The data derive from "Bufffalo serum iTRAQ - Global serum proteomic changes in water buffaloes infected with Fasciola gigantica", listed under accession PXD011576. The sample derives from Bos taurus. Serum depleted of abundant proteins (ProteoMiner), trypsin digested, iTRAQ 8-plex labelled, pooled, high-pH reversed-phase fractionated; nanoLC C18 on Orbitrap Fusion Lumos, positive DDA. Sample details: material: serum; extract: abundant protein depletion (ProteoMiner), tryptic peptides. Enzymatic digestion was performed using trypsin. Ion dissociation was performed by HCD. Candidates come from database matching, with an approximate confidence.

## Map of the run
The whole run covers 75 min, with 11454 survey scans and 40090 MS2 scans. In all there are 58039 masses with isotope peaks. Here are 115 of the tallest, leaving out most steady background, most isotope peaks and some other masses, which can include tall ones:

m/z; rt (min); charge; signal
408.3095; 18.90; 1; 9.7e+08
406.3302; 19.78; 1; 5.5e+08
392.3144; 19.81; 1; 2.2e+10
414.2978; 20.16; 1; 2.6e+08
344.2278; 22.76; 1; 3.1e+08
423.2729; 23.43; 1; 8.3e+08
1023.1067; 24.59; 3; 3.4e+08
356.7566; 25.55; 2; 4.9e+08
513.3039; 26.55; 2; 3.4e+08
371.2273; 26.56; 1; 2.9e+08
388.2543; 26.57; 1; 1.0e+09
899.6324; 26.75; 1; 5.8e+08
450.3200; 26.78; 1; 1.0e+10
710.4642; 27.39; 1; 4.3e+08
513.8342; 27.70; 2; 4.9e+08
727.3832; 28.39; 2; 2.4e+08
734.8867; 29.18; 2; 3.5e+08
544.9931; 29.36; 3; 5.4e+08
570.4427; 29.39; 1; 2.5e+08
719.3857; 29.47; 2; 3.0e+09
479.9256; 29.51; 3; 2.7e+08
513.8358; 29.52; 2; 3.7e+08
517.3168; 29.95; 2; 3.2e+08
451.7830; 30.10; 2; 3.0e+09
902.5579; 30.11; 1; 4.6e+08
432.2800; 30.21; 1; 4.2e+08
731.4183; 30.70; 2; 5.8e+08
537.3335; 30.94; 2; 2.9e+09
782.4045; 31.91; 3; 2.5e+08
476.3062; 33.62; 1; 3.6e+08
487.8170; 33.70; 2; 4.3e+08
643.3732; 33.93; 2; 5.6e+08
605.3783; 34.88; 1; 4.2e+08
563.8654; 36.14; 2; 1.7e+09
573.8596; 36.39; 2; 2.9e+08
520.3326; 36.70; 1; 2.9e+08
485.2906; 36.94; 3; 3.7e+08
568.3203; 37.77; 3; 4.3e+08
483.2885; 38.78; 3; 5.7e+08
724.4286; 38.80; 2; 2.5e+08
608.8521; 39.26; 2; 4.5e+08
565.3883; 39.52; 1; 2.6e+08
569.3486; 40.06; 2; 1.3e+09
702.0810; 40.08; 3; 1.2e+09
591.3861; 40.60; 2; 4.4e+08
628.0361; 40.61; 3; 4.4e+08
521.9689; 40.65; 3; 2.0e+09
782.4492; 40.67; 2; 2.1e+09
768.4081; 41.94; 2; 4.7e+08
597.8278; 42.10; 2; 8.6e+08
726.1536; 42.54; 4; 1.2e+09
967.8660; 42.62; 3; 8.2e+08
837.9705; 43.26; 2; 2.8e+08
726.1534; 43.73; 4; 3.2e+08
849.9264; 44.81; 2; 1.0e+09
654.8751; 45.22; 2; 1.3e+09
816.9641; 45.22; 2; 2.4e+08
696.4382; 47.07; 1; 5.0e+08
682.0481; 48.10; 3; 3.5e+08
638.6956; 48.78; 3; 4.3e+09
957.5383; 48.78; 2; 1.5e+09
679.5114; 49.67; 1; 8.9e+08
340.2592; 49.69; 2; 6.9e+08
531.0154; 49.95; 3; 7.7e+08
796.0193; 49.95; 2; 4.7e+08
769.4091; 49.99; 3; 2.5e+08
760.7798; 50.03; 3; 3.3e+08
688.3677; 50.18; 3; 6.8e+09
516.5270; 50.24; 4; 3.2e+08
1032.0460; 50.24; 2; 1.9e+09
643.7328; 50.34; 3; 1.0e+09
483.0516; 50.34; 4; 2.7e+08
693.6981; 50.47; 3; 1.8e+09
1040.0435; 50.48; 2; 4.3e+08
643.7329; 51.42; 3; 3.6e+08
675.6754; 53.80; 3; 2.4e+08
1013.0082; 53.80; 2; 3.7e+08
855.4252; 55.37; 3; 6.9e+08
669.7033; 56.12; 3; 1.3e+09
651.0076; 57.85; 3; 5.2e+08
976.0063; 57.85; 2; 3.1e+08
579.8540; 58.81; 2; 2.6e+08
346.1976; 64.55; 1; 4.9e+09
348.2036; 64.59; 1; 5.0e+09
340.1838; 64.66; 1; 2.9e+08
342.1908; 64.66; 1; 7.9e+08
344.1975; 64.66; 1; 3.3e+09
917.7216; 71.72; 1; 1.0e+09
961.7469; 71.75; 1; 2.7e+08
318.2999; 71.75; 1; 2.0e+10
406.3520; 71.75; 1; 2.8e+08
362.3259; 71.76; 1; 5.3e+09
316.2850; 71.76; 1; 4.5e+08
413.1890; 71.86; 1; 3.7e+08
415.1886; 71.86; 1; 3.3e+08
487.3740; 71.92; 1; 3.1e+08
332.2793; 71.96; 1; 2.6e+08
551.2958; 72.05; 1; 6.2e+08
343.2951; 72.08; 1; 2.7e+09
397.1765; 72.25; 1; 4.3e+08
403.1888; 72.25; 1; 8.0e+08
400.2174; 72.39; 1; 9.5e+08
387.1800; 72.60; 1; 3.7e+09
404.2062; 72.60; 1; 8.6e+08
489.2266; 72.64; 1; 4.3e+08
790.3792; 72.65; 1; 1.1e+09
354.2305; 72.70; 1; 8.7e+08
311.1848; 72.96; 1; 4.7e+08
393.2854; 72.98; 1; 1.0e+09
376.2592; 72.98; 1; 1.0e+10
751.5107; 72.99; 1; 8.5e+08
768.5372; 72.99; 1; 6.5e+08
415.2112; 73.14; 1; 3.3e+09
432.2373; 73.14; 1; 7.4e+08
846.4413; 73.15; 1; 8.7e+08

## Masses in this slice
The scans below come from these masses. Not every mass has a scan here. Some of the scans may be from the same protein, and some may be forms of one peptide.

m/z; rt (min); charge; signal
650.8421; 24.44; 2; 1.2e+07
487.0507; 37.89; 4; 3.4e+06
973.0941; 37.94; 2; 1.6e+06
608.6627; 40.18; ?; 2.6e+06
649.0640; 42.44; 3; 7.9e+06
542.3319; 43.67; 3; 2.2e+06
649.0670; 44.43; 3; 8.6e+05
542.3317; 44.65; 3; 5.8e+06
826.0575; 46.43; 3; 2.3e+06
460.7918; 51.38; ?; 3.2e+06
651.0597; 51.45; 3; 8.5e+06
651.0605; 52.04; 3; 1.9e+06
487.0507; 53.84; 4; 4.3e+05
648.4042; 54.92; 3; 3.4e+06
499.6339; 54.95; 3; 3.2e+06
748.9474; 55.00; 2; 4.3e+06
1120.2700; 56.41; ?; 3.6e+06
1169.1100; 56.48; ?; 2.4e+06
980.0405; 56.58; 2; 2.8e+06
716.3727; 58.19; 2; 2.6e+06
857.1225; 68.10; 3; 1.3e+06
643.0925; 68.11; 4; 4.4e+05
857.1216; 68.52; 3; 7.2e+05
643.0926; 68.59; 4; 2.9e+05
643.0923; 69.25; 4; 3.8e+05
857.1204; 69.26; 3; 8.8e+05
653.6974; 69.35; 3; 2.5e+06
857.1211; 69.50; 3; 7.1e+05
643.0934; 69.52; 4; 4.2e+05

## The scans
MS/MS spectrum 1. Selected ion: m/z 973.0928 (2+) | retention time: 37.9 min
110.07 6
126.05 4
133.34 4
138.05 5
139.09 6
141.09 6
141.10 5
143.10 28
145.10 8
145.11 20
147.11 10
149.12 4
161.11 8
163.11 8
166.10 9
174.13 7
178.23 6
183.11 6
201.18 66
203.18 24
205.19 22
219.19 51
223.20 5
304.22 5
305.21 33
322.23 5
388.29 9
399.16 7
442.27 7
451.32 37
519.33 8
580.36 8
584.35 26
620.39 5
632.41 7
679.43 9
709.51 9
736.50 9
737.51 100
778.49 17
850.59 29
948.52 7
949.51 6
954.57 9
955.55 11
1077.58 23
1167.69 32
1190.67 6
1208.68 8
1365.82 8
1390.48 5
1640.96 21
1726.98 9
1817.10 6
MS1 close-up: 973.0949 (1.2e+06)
Marked peaks: 451.32 y1 +K[iTRAQ8plex], 580.36 y2 +E, 679.43 y3 +V, 778.49 y4 +V, 1208.68 y7 +IW[Oxidation]D, 737.51 b1 +[iTRAQ8plex]-K[iTRAQ8plex], 850.59 b2 +I, 1167.69 b4 +W[Oxidation]D, 584.35 b4(2+), 1365.82 b6 +VV, 1077.58 y6-18, 1190.67 y7-18, 709.51 a1, 305.21 intact tag
Peptide call: [iTRAQ8plex]-K[iTRAQ8plex]IW[Oxidation]DVVEK[iTRAQ8plex] (75%); or anything else (25%)

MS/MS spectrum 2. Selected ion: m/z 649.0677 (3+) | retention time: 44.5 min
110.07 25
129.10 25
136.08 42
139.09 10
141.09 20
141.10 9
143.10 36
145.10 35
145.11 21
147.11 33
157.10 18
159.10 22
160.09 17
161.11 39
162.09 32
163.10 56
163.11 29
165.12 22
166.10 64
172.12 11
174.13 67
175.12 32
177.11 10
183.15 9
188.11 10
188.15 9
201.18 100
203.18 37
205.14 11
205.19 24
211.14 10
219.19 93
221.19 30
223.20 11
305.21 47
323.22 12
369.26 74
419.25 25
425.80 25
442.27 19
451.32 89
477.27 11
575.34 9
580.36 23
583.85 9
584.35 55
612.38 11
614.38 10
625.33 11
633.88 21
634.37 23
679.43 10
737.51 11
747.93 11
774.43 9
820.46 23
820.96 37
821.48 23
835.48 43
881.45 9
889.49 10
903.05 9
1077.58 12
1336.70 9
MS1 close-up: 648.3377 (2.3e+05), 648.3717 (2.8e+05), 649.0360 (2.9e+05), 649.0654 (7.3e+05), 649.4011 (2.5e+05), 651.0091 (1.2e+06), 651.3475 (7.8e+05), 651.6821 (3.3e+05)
Marked peaks: 451.32 y1 +K[iTRAQ8plex], 580.36 y2 +E, 679.43 y3 +V, 737.51 b1 +[iTRAQ8plex]-K[iTRAQ8plex], 369.26 b1(2+), 425.80 b2(2+) +I, 584.35 b4(2+) +W[Oxidation]D, 633.88 b5(2+) +V, 1077.58 y6-18, 305.21 intact tag
Peptide call: [iTRAQ8plex]-K[iTRAQ8plex]IW[Oxidation]DVVEK[iTRAQ8plex] (75%); or anything else (25%)

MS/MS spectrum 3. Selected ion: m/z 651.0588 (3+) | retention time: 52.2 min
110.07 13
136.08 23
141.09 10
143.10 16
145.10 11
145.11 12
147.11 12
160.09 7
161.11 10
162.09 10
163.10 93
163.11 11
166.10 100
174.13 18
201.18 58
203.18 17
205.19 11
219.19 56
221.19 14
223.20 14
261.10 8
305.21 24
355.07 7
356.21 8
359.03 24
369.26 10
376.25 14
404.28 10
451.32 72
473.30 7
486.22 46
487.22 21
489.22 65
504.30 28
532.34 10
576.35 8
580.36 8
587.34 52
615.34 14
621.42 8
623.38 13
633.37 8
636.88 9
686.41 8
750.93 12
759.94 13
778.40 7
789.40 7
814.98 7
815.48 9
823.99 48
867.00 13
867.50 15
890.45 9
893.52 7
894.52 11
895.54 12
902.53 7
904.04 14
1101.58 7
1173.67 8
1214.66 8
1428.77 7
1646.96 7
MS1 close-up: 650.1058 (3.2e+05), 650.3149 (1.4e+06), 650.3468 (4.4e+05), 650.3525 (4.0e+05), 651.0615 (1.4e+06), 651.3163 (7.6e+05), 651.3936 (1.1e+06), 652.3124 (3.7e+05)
Marked peaks: 451.32 y1 +K[iTRAQ8plex], 580.36 y2 +E, 1101.58 y6, 1214.66 y7 +I, 369.26 b1(2+) +[iTRAQ8plex]-K[iTRAQ8plex], 1173.67 b4 +IWD[Cation:Na], 587.34 b4(2+), 636.88 b5(2+) +V, 686.41 b6(2+) +V, 750.93 b7(2+) +E, 305.21 intact tag
Peptide call: [iTRAQ8plex]-K[iTRAQ8plex]IWDVVEK[iTRAQ8plex], carrying a sodium ion in place of a proton (+21.982 Da) at an undetermined site (90%)

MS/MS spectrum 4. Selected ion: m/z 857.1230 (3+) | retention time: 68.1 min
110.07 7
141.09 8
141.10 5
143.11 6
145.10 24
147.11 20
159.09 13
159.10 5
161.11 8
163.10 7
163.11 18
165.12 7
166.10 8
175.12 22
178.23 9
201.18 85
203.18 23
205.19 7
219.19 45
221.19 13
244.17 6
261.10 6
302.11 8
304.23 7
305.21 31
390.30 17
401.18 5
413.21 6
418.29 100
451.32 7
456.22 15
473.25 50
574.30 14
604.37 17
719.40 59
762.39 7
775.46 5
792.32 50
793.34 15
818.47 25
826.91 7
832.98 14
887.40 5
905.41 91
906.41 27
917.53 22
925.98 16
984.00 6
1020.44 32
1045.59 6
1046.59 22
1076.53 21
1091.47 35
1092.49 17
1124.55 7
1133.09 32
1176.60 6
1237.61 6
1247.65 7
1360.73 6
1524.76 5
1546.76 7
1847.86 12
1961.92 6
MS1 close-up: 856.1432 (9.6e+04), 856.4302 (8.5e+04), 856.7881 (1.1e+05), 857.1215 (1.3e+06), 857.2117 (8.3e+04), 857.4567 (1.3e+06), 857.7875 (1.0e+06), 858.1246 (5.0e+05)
Marked peaks: 175.12 y1 +R, 473.25 y5, 574.30 y6 +T, 792.32 y8 +GC[+58.0055], 905.41 y9 +I, 1020.44 y10 +D, 1091.47 y11 +A, 762.39 y12(2+) +K[+304.2054], 826.91 y13(2+) +E, 925.98 y15(2+) +VV, 1076.53 y17(2+) +WD, 418.29 b1 +[+304.2054]-I, 604.37 b2 +W, 719.40 b3 +D, 818.47 b4 +V, 917.53 b5 +V, 1046.59 b6 +E, 775.46 b8(2+) +K[+304.2054]A, 832.98 b9(2+) +D, 456.22 y5-17, 887.40 y9-18, 390.30 a1, 302.11 internal WD, 401.18 internal WDV, 159.09 imm. W, 305.21 intact tag
Peptide call: [+304.2054]-IWDVVEK[+304.2054]ADIGC[+58.0055]TPGSGR (90%)

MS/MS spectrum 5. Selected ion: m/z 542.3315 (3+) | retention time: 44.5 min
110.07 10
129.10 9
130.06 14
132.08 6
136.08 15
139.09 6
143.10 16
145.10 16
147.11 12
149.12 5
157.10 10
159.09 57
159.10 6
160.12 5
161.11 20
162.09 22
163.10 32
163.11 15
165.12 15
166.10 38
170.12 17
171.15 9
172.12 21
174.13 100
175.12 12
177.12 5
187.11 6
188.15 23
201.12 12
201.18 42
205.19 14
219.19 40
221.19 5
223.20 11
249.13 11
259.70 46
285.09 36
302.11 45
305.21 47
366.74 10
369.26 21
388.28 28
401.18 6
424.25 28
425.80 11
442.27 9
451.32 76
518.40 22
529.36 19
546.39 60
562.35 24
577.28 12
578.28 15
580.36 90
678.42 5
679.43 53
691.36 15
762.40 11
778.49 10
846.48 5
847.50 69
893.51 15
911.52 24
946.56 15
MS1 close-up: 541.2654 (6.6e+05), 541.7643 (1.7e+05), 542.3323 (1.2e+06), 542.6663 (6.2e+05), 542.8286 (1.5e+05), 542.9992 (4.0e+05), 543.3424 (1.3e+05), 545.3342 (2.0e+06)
Relative to scan 3, this peptide measures about 326.18 Da lighter. The peaks in common include scan 3's y1 and y2. Moved by the same mass, divided by the ion's charge: scan 3's b4 to 847.50, b4(2+) to 424.25.
Marked peaks: 451.32 y1 +K[iTRAQ8plex], 580.36 y2 +E, 679.43 y3 +V, 778.49 y4 +V, 893.51 y5 +D, 546.39 b2 +K[iTRAQ8plex]I, 366.74 b3(2+) +W, 847.50 b4 +D, 424.25 b4(2+), 946.56 b5 +V, 562.35 y2-18, 529.36 b2-17, 518.40 a2, 401.18 internal WDV, 159.09 imm. W, 305.21 intact tag
Peptide call: K[iTRAQ8plex]IWDVVEK[iTRAQ8plex] (70%); or [iTRAQ8plex]-KIWDVVEK[iTRAQ8plex] (20%)

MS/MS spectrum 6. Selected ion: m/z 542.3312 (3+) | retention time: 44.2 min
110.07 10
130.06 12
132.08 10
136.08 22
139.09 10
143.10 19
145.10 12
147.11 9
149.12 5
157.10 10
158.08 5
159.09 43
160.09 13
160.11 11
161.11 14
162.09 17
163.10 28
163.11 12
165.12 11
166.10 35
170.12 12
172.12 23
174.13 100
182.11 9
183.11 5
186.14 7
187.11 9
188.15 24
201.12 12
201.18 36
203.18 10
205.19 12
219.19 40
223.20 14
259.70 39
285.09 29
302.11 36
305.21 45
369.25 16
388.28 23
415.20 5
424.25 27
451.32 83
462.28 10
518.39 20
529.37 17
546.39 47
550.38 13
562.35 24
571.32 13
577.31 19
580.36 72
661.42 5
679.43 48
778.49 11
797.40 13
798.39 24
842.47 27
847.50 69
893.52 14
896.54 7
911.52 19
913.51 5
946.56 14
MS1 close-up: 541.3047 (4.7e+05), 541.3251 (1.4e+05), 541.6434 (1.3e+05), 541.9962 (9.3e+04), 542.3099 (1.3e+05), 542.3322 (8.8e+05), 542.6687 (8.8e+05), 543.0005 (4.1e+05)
Relative to scan 3, the neutral mass is about 326.18 Da lighter. Recurring here: scan 3's y1 and y2. Moved by the same mass, divided by the ion's charge: scan 3's b4 to 847.50, b4(2+) to 424.25.
Marked peaks: 451.32 y1 +K[iTRAQ8plex], 580.36 y2 +E, 679.43 y3 +V, 778.49 y4 +V, 893.52 y5 +D, 546.39 b2 +K[iTRAQ8plex]I, 847.50 b4 +WD, 424.25 b4(2+), 946.56 b5 +V, 562.35 y2-18, 661.42 y3-18, 529.37 b2-17, 518.39 a2, 415.20 internal IWD, 159.09 imm. W, 305.21 intact tag
Peptide call: K[iTRAQ8plex]IWDVVEK[iTRAQ8plex] (75%); or [iTRAQ8plex]-KIWDVVEK[iTRAQ8plex] (15%)

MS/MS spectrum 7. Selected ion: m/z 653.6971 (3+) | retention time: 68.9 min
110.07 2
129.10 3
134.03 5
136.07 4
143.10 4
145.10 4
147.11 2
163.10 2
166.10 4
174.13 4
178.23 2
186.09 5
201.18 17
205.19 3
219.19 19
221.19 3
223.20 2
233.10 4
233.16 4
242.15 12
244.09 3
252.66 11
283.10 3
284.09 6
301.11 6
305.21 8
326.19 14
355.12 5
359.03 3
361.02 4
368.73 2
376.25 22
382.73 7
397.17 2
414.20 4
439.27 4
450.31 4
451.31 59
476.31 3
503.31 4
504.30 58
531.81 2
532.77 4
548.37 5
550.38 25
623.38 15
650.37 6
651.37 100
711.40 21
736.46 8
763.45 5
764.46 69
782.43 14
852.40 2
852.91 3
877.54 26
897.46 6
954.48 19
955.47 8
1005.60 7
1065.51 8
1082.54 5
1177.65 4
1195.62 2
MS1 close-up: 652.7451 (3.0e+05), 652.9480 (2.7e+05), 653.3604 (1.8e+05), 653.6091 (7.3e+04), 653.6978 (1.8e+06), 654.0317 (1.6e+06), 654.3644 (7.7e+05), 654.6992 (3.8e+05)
Marked peaks: 451.31 y1 +K[+304.2054], 550.38 y2 +V, 711.40 y3 +C[+58.0055], 782.43 y4 +A, 897.46 y5 +D, 954.48 y6 +G, 1082.54 y7 +Q, 1195.62 y8 +L, 376.25 b1 +[+304.2054]-A, 504.30 b2 +Q, 651.37 b3 +F, 764.46 b4 +I, 877.54 b5 +L, 1005.60 b6 +Q, 1177.65 b8 +GD, 1065.51 y7-17, 532.77 y7-18(2+), 476.31 a2, 623.38 a3, 736.46 a4, 186.09 internal QG, 242.15 internal LQ, 244.09 internal GDA, 301.11 internal QGD, 305.21 intact tag
Peptide call: [+304.2054]-AQFILQGDAC[+58.0055]VK[+304.2054] (90%)

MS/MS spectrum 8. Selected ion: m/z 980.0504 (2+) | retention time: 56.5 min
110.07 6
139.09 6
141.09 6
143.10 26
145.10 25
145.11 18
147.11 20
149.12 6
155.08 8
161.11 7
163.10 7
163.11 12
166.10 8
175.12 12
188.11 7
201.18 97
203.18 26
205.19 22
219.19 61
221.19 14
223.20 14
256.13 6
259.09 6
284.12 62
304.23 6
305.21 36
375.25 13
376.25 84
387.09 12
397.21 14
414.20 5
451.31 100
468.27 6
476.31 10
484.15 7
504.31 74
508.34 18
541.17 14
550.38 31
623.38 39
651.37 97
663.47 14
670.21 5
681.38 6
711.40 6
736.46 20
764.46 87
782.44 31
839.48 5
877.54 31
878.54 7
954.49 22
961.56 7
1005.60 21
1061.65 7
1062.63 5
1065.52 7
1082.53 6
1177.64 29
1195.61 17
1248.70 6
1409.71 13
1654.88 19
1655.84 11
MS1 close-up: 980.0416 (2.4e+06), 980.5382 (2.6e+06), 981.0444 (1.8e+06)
The same neutral mass as scan 7, in a different charge state, but 12 min earlier. Recurring here: that scan's b8, y1, y2, y3, y4, y6, y7 and y8.
Marked peaks: 451.31 y1 +K[+304.2054], 550.38 y2 +V, 711.40 y3 +C[+58.0055], 782.44 y4 +A, 954.49 y6 +GD, 1082.53 y7 +Q, 1195.61 y8 +L, 376.25 b1 +[+304.2054]-A, 504.31 b2 +Q, 651.37 b3 +F, 764.46 b4 +I, 877.54 b5 +L, 1005.60 b6 +Q, 1062.63 b7 +G, 1177.64 b8 +D, 1248.70 b9 +A, 1409.71 b10 +C[+58.0055], 1065.52 y7-17, 476.31 a2, 623.38 a3, 736.46 a4, 414.20 internal LQGD
Peptide call: [+304.2054]-AQFILQGDAC[+58.0055]VK[+304.2054] (90%)

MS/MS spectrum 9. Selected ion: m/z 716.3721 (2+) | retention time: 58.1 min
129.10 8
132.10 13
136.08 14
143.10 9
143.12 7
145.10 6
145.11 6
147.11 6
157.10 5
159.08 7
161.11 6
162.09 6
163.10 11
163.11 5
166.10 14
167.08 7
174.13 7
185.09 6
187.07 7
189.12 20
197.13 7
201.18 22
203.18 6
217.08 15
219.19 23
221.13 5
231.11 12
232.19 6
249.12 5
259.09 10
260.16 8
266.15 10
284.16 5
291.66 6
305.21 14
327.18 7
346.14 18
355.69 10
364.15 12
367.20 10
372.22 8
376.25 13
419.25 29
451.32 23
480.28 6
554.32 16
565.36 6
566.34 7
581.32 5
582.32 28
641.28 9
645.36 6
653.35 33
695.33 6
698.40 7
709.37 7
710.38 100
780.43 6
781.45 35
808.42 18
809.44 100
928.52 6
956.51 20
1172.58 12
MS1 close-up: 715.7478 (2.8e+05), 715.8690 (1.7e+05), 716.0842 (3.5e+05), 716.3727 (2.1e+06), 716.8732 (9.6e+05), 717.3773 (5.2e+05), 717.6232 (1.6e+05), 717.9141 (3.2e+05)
Marked peaks: 132.10 y1 +L, 189.12 y2 +G, 260.16 y3 +A, 419.25 b1 +[iTRAQ8plex]-N, 582.32 b2 +Y, 653.35 b3 +A, 710.38 b4 +G, 809.44 b5 +V, 956.51 b6 +F, 1172.58 b8 +TD, 554.32 a2, 781.45 a5, 928.52 a6, 129.10 internal GV-28, 157.10 internal GV, 159.08 internal DA-28, 187.07 internal DA, 217.08 internal TD, 221.13 internal FT-28, 231.11 internal FT-18, 249.12 internal FT, 346.14 internal FTD-18, 364.15 internal FTD, 136.08 imm. Y, 305.21 intact tag
Peptide call: [iTRAQ8plex]-NYAGVFTDAGL (99%)

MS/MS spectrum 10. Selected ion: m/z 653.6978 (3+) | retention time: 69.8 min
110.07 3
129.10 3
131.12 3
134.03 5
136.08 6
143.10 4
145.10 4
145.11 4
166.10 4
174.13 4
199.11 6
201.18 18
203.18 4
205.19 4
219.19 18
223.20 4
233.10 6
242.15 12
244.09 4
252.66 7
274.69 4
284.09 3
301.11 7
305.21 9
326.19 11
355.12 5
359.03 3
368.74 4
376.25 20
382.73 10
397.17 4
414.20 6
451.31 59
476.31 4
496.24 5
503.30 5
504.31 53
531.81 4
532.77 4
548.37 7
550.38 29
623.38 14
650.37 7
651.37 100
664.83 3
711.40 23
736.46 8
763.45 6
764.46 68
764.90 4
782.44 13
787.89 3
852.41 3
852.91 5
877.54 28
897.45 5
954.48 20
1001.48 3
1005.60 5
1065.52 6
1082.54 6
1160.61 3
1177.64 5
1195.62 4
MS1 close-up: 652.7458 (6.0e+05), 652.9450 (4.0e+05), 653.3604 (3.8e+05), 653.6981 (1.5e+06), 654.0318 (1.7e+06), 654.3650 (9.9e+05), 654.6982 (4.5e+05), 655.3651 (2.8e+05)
The same precursor as scan 7. Recurring here: scan 7's b8, y1, y2, y3, y4, y6, y7 and y8.
Marked peaks: 451.31 y1 +K[+304.2054], 550.38 y2 +V, 711.40 y3 +C[+58.0055], 782.44 y4 +A, 954.48 y6 +GD, 1082.54 y7 +Q, 1195.62 y8 +L, 376.25 b1 +[+304.2054]-A, 504.31 b2 +Q, 651.37 b3 +F, 764.46 b4 +I, 877.54 b5 +L, 1005.60 b6 +Q, 1177.64 b8 +GD, 1065.52 y7-17, 532.77 y7-18(2+), 1160.61 b8-17, 476.31 a2, 623.38 a3, 736.46 a4, 242.15 internal LQ, 244.09 internal GDA, 301.11 internal QGD, 414.20 internal LQGD, 305.21 intact tag
Peptide call: [+304.2054]-AQFILQGDAC[+58.0055]VK[+304.2054] (90%)

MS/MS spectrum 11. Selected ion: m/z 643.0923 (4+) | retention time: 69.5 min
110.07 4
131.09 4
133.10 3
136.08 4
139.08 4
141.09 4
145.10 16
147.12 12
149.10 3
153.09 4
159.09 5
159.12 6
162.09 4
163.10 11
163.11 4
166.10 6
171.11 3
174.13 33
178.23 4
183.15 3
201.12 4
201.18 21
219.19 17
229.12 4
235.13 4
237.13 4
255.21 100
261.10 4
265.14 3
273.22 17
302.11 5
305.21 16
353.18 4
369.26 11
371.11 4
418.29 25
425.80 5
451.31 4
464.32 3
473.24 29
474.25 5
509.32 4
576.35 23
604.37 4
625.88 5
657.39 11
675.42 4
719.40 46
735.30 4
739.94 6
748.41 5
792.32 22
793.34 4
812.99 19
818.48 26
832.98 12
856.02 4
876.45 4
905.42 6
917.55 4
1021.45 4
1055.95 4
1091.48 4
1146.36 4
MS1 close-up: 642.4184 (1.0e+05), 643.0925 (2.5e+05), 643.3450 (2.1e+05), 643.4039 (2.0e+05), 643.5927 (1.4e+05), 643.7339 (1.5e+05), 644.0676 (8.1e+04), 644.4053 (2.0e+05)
Same neutral mass as scan 4, in a different charge state. Recurring here: that scan's b3, b4, b5, b9(2+), y5, y8, y9 and y11.
Marked peaks: 473.24 y5, 237.13 y5(2+), 735.30 y7 +C[+58.0055]T, 792.32 y8 +G, 905.42 y9 +I, 1091.48 y11 +AD, 876.45 y14(2+) +VEK[+304.2054], 418.29 b1 +[+304.2054]-I, 604.37 b2 +W, 719.40 b3 +D, 818.48 b4 +V, 917.55 b5 +V, 739.94 b7(2+) +EK[+304.2054], 832.98 b9(2+) +AD, 748.41 internal EK[+304.2054]AD, 159.09 imm. W, 305.21 intact tag
Peptide call: [+304.2054]-IWDVVEK[+304.2054]ADIGC[+58.0055]TPGSGR (90%)

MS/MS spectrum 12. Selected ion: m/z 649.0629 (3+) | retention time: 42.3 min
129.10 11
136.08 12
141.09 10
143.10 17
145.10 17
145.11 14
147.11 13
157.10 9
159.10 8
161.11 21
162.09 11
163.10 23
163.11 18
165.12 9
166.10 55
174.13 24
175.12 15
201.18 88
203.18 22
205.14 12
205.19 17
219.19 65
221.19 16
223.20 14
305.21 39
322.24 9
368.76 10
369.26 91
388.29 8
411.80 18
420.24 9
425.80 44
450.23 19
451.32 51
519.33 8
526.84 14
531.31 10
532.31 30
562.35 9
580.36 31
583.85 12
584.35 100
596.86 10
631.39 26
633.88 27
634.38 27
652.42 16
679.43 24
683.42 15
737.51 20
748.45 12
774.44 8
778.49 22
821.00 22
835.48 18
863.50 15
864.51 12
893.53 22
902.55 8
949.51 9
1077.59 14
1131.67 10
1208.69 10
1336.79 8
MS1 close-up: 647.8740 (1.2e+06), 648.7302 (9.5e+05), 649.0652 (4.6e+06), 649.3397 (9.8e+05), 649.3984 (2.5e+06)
Relative to scan 3, this peptide measures about 5.99 Da lighter. Shared peaks include that scan's b1(2+), y1 and y2. Moved by the same mass, divided by the ion's charge: scan 3's b4(2+) to 584.35, b5(2+) to 633.88, b6(2+) to 683.42, y7 to 1208.69.
Marked peaks: 451.32 y1 +K[iTRAQ8plex], 580.36 y2 +E, 679.43 y3 +V, 778.49 y4 +V, 893.53 y5 +D, 1208.69 y7 +IW[Oxidation], 737.51 b1 +[iTRAQ8plex]-K[iTRAQ8plex], 369.26 b1(2+), 425.80 b2(2+) +I, 526.84 b3(2+) +W[Oxidation], 584.35 b4(2+) +D, 633.88 b5(2+) +V, 683.42 b6(2+) +V, 562.35 y2-18, 1077.59 y6-18, 305.21 intact tag, 634.38 b5(2+) isotope
Peptide call: [iTRAQ8plex]-K[iTRAQ8plex]IW[Oxidation]DVVEK[iTRAQ8plex] (90%)

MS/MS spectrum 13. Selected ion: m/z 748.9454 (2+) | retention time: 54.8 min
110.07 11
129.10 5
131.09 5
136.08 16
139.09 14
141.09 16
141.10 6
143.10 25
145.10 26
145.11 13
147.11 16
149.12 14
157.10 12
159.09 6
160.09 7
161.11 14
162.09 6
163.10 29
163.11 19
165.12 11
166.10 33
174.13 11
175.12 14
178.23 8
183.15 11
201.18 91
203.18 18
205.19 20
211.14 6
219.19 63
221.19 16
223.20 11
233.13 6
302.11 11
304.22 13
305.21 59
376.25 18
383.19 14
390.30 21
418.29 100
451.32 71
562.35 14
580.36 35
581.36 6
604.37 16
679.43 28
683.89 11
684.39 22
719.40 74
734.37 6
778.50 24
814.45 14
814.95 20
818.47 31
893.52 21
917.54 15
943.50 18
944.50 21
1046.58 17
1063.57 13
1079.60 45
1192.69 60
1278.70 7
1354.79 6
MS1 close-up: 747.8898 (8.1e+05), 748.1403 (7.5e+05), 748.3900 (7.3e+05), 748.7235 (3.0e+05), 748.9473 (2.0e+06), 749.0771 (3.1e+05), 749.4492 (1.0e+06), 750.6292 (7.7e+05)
Against scan 12, this peptide measures about 448.29 Da lighter. Shared peaks include that scan's y1, y2, y3, y4 and y5.
Marked peaks: 451.32 y1 +K[iTRAQ8plex], 580.36 y2 +E, 679.43 y3 +V, 778.50 y4 +V, 893.52 y5 +D, 1079.60 y6 +W, 418.29 b1 +[iTRAQ8plex]-I, 604.37 b2 +W, 719.40 b3 +D, 818.47 b4 +V, 917.54 b5 +V, 1046.58 b6 +E, 562.35 y2-18, 390.30 a1, 159.09 imm. W, 305.21 intact tag
Peptide call: [iTRAQ8plex]-IWDVVEK[iTRAQ8plex] (99%)

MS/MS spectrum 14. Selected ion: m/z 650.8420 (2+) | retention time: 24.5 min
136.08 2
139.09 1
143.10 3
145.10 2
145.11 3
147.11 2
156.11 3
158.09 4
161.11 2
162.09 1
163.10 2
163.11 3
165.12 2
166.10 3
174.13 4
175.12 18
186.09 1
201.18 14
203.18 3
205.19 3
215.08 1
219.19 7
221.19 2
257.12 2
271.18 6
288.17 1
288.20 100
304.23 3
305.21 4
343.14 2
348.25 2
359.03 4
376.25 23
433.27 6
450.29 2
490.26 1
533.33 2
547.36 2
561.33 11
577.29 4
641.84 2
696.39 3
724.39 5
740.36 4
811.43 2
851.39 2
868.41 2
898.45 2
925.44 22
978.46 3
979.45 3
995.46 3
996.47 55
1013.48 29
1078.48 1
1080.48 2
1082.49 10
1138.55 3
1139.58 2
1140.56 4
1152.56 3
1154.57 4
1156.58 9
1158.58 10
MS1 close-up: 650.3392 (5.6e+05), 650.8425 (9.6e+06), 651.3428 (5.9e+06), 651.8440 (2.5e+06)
Marked peaks: 175.12 y1 +R, 288.20 y2 +L, 490.26 y4 +SD, 577.29 y5 +S, 740.36 y6 +Y, 868.41 y7 +Q, 925.44 y8 +G, 376.25 b1 +[iTRAQ8plex]-A, 433.27 b2 +G, 561.33 b3 +Q, 724.39 b4 +Y, 811.43 b5 +S, 898.45 b6 +S, 1013.48 b7 +D, 158.09 y1-17, 271.18 y2-17, 851.39 y7-17, 995.46 b7-18, 348.25 a1, 533.33 a3, 696.39 a4, 641.84 precursor-18(2+), 186.09 internal GQ, 136.08 imm. Y, 305.21 intact tag
Peptide call: [iTRAQ8plex]-AGQYSSDLR (99%)

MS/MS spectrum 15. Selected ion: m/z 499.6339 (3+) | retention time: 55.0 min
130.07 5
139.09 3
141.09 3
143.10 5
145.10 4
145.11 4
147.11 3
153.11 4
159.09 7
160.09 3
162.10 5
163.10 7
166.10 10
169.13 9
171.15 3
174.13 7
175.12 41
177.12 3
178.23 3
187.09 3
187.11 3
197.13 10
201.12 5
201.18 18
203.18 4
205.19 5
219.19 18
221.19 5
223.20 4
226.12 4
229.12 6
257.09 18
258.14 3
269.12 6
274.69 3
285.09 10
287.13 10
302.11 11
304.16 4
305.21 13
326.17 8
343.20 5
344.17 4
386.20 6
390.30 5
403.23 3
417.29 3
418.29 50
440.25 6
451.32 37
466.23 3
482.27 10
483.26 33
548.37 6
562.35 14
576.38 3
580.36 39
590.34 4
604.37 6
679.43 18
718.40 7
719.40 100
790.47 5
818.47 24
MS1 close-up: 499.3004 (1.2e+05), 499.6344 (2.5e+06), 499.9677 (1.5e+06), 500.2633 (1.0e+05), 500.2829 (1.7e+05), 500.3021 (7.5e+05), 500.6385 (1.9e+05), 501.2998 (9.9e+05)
The same neutral mass as scan 13, at another charge and at about the same time. Recurring here: scan 13's b1, b2, b3, b4, y1, y2 and y3.
Marked peaks: 451.32 y1 +K[iTRAQ8plex], 580.36 y2 +E, 679.43 y3 +V, 418.29 b1 +[iTRAQ8plex]-I, 604.37 b2 +W, 719.40 b3 +D, 818.47 b4 +V, 562.35 y2-18, 390.30 a1, 576.38 a2, 790.47 a4, 201.12 internal VE-28, 229.12 internal VE, 302.11 internal WD, 159.09 imm. W, 305.21 intact tag
Peptide call: [iTRAQ8plex]-IWDVVEK[iTRAQ8plex] (99%)

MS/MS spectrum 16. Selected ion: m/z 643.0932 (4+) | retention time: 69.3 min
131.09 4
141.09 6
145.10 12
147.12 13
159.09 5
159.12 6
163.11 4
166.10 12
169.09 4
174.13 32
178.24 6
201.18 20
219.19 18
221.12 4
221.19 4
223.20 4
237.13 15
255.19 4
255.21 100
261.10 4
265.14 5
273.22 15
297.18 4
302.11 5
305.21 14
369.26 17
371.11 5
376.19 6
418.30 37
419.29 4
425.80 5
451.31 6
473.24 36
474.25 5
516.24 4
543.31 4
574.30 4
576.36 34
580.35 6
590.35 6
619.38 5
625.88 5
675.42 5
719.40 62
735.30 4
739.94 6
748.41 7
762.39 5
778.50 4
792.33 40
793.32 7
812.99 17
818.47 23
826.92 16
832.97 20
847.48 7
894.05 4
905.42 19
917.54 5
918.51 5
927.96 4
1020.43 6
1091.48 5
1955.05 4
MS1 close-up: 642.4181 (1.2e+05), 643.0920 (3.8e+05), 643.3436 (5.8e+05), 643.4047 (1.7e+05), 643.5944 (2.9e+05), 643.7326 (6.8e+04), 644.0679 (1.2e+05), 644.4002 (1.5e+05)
The same neutral mass as scan 4, at another charge. Recurring here: that scan's y5, y6, y8, y9, y10, y11, y12(2+) and y13(2+).
Marked peaks: 376.19 y4, 473.24 y5 +P, 237.13 y5(2+), 574.30 y6 +T, 735.30 y7 +C[+58.0055], 792.33 y8 +G, 905.42 y9 +I, 1020.43 y10 +D, 1091.48 y11 +A, 762.39 y12(2+) +K[+304.2054], 826.92 y13(2+) +E, 418.30 b1 +[+304.2054]-I, 719.40 b3 +WD, 818.47 b4 +V, 917.54 b5 +V, 739.94 b7(2+) +EK[+304.2054], 832.97 b9(2+) +AD, 302.11 internal WD, 748.41 internal EK[+304.2054]AD, 159.09 imm. W, 305.21 intact tag
Peptide call: [+304.2054]-IWDVVEK[+304.2054]ADIGC[+58.0055]TPGSGR (90%)

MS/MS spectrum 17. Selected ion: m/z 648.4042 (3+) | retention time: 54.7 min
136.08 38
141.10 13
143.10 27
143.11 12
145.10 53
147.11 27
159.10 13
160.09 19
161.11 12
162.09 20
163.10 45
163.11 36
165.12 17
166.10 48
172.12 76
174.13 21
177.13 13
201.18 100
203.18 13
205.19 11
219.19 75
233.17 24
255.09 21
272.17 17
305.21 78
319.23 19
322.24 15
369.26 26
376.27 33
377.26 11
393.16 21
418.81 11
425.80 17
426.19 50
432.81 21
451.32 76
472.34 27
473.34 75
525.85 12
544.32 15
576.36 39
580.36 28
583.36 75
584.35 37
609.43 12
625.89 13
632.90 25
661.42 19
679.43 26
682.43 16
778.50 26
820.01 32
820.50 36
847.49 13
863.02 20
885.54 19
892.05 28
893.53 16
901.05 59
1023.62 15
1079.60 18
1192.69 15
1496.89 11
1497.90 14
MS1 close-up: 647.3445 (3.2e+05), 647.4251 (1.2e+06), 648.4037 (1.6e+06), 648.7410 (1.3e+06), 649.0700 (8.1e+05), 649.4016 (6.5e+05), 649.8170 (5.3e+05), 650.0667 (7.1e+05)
Marked peaks: -
Peptide call: unknown

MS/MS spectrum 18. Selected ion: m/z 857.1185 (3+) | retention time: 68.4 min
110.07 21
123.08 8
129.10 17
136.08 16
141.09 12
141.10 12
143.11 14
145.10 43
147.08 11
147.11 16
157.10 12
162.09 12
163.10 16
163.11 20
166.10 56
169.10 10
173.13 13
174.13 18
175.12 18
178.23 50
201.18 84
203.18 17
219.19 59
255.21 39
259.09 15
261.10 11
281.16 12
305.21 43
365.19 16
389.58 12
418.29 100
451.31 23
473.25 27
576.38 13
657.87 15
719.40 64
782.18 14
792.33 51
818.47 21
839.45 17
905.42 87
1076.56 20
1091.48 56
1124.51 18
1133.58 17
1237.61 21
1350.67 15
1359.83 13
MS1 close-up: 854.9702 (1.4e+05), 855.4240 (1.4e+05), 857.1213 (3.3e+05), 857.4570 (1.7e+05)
The same neutral mass as scan 11, at another charge. Shared peaks include that scan's b1, b3, b4, y5, y8, y9 and y11.
Marked peaks: 175.12 y1 +R, 473.25 y5, 792.33 y8 +GC[+58.0055]T, 905.42 y9 +I, 1091.48 y11 +AD, 418.29 b1 +[+304.2054]-I, 719.40 b3 +WD, 818.47 b4 +V, 576.38 a2, 305.21 intact tag
Peptide call: [+304.2054]-IWDVVEK[+304.2054]ADIGC[+58.0055]TPGSGR (90%)

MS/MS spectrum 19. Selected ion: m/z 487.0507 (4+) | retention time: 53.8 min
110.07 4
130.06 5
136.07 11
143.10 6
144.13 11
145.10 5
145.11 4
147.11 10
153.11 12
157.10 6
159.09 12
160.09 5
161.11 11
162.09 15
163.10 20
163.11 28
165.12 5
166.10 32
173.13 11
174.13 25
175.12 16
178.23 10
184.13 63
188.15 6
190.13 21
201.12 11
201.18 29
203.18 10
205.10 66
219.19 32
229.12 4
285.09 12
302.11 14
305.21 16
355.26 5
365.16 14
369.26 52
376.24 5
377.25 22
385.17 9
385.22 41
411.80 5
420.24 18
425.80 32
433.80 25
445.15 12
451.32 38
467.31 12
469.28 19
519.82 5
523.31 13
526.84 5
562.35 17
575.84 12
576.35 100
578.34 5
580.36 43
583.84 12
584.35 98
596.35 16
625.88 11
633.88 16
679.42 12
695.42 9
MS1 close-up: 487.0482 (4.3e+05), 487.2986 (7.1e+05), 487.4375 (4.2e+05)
The same neutral mass as scan 12, in a different charge state, but 12 min later. Recurring here: that scan's b1(2+), b2(2+), b3(2+), b4(2+), b5(2+), y1, y2 and y3.
Marked peaks: 451.32 y1 +K[iTRAQ8plex], 580.36 y2 +E, 679.42 y3 +V, 369.26 b1(2+) +[iTRAQ8plex]-K[iTRAQ8plex], 425.80 b2(2+) +I, 526.84 b3(2+) +W[Oxidation], 584.35 b4(2+) +D, 633.88 b5(2+) +V, 562.35 y2-18, 159.09 imm. W, 305.21 intact tag
Peptide call: [iTRAQ8plex]-K[iTRAQ8plex]IW[Oxidation]DVVEK[iTRAQ8plex] (70%); or anything else (30%)

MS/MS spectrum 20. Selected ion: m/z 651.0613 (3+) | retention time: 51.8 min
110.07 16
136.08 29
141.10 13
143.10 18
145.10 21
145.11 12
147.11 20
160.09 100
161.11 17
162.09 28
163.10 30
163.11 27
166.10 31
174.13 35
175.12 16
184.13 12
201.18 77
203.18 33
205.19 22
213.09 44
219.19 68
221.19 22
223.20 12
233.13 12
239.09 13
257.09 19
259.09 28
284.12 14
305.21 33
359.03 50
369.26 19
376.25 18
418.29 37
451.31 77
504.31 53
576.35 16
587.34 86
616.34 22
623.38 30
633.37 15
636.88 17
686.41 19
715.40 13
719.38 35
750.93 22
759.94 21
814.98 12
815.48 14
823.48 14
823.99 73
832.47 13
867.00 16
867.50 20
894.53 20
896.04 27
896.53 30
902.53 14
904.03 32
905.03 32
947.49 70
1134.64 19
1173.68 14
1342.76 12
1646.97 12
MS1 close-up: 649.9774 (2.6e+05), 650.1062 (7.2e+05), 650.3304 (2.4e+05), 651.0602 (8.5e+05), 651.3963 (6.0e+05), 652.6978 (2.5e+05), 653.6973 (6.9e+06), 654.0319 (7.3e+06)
Marked peaks: 451.31 y1 +K[iTRAQ8plex], 369.26 b1(2+) +[iTRAQ8plex]-K[iTRAQ8plex], 1173.68 b4 +IWD[Cation:Na], 587.34 b4(2+), 636.88 b5(2+) +V, 686.41 b6(2+) +V, 750.93 b7(2+) +E, 305.21 intact tag
Peptide call: [iTRAQ8plex]-K[iTRAQ8plex]IWDVVEK[iTRAQ8plex] with a sodium ion in place of a proton (+21.982 Da); the site is not settled (40%); or anything else (60%)

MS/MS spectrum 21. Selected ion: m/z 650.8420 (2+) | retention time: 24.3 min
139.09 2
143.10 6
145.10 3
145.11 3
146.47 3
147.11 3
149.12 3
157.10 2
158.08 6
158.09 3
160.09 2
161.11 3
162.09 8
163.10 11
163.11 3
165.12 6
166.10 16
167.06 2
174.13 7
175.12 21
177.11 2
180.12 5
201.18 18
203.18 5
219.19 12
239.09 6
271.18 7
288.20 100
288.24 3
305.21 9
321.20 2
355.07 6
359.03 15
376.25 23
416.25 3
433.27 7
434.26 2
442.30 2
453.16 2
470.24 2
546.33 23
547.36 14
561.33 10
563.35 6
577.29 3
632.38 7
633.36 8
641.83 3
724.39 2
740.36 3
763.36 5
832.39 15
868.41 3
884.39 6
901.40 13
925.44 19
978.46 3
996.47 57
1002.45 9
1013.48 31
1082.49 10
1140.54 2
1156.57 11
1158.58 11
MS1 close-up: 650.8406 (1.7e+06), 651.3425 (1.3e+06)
Same precursor as scan 14 and at about the same time. Shared peaks include scan 14's b4, b7, y1, y2, y5, y6, y7 and y8.
Marked peaks: 175.12 y1 +R, 288.20 y2 +L, 577.29 y5 +SSD, 740.36 y6 +Y, 868.41 y7 +Q, 925.44 y8 +G, 376.25 b1 +[iTRAQ8plex]-A, 433.27 b2 +G, 561.33 b3 +Q, 724.39 b4 +Y, 1013.48 b7 +SSD, 158.09 y1-17, 271.18 y2-17, 996.47 b7-17, 641.83 precursor-18(2+), 453.16 internal YSSD, 305.21 intact tag
Peptide call: [iTRAQ8plex]-AGQYSSDLR (99%)

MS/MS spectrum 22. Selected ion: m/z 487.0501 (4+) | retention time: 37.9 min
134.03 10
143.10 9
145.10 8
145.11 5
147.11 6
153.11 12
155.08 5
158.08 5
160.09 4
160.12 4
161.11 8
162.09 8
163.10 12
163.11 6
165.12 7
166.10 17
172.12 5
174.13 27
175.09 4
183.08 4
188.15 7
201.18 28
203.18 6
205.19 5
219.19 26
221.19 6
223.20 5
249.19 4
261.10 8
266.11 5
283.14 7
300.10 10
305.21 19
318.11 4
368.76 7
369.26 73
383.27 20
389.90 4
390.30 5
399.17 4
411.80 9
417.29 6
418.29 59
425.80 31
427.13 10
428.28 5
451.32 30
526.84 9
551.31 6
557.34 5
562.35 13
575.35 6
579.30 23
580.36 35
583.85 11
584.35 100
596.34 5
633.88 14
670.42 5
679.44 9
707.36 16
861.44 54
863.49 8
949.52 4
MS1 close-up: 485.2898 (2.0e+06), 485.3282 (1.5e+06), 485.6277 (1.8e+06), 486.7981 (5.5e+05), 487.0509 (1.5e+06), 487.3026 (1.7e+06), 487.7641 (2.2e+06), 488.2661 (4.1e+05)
The same neutral mass as scan 12, at another charge, but 4 min earlier. The peaks in common include that scan's b1(2+), b2(2+), b3(2+), b4(2+), b5(2+), y1 and y2.
Marked peaks: 451.32 y1 +K[iTRAQ8plex], 580.36 y2 +E, 369.26 b1(2+) +[iTRAQ8plex]-K[iTRAQ8plex], 425.80 b2(2+) +I, 526.84 b3(2+) +W[Oxidation], 584.35 b4(2+) +D, 633.88 b5(2+) +V, 562.35 y2-18, 417.29 b2-17(2+), 575.35 b4-18(2+), 305.21 intact tag
Peptide call: [iTRAQ8plex]-K[iTRAQ8plex]IW[Oxidation]DVVEK[iTRAQ8plex] (90%)

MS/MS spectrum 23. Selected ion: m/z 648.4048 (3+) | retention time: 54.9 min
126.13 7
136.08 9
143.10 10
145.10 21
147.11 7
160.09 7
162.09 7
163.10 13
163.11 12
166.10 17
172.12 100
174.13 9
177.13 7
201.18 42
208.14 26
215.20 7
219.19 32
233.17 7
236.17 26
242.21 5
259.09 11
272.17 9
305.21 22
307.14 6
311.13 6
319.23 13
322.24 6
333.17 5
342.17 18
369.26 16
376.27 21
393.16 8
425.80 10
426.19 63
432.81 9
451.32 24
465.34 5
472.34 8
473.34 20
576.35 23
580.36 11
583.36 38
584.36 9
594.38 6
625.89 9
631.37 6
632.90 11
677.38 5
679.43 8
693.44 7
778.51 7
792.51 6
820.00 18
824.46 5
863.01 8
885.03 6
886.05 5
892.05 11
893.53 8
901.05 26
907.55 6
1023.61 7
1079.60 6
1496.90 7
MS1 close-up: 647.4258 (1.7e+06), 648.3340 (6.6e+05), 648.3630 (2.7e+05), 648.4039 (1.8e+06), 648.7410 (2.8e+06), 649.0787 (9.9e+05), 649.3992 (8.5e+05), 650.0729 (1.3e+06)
Marked peaks: -
Peptide call: none found

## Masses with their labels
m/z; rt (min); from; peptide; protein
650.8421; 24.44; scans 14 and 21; [iTRAQ8plex]-AGQYSSDLR; C3
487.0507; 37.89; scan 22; [iTRAQ8plex]-K[iTRAQ8plex]IW[Oxidation]DVVEK[iTRAQ8plex]; C3
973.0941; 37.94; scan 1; [iTRAQ8plex]-K[iTRAQ8plex]IW[Oxidation]DVVEK[iTRAQ8plex] (uncertain); C3, if the peptide is right
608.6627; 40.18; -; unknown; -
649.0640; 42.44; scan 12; [iTRAQ8plex]-K[iTRAQ8plex]IW[Oxidation]DVVEK[iTRAQ8plex]; C3
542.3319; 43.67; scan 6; K[iTRAQ8plex]IWDVVEK[iTRAQ8plex] (site uncertain); C3
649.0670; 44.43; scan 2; [iTRAQ8plex]-K[iTRAQ8plex]IW[Oxidation]DVVEK[iTRAQ8plex] (uncertain); C3, if the peptide is right
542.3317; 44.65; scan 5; K[iTRAQ8plex]IWDVVEK[iTRAQ8plex] (site uncertain); C3
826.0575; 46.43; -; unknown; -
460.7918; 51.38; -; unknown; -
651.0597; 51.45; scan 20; [iTRAQ8plex]-K[iTRAQ8plex]IWDVVEK[iTRAQ8plex] with a sodium ion in place of a proton (+21.982 Da) (unlocalised) (only a guess); C3, if the peptide is right
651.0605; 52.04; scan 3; [iTRAQ8plex]-K[iTRAQ8plex]IWDVVEK[iTRAQ8plex], carrying a sodium ion in place of a proton (+21.982 Da) at an undetermined site; C3
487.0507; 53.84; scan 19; [iTRAQ8plex]-K[iTRAQ8plex]IW[Oxidation]DVVEK[iTRAQ8plex] (uncertain); C3, if the peptide is right
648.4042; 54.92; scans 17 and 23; unknown; -
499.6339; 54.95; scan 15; [iTRAQ8plex]-IWDVVEK[iTRAQ8plex]; C3
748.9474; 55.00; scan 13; [iTRAQ8plex]-IWDVVEK[iTRAQ8plex]; C3
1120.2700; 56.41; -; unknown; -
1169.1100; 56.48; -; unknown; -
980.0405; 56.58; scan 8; [+304.2054]-AQFILQGDAC[+58.0055]VK[+304.2054]; C3
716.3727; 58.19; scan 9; [iTRAQ8plex]-NYAGVFTDAGL; C3
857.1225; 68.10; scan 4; [+304.2054]-IWDVVEK[+304.2054]ADIGC[+58.0055]TPGSGR; C3
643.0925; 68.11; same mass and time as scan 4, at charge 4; [+304.2054]-IWDVVEK[+304.2054]ADIGC[+58.0055]TPGSGR; C3
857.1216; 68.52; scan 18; [+304.2054]-IWDVVEK[+304.2054]ADIGC[+58.0055]TPGSGR; C3
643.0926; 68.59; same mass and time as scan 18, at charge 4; [+304.2054]-IWDVVEK[+304.2054]ADIGC[+58.0055]TPGSGR; C3
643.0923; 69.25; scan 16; [+304.2054]-IWDVVEK[+304.2054]ADIGC[+58.0055]TPGSGR; C3
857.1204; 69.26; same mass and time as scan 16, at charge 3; [+304.2054]-IWDVVEK[+304.2054]ADIGC[+58.0055]TPGSGR; C3
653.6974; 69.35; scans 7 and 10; [+304.2054]-AQFILQGDAC[+58.0055]VK[+304.2054]; C3
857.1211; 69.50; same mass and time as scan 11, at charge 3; [+304.2054]-IWDVVEK[+304.2054]ADIGC[+58.0055]TPGSGR; C3
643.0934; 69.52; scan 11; [+304.2054]-IWDVVEK[+304.2054]ADIGC[+58.0055]TPGSGR; C3

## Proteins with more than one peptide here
- Scans 3, 4, 5, 6, 7, 8, 9, 10, 11, 12, 13, 14, 15, 16, 18, 21 and 22: 6 peptides of Complement C3 (C3, Q2UVX4, Bos taurus). These scans cover residues 613-642, 681-689 and 709-720 of its 1661 residues. Scans 1, 2, 19 and 20 may belong here too.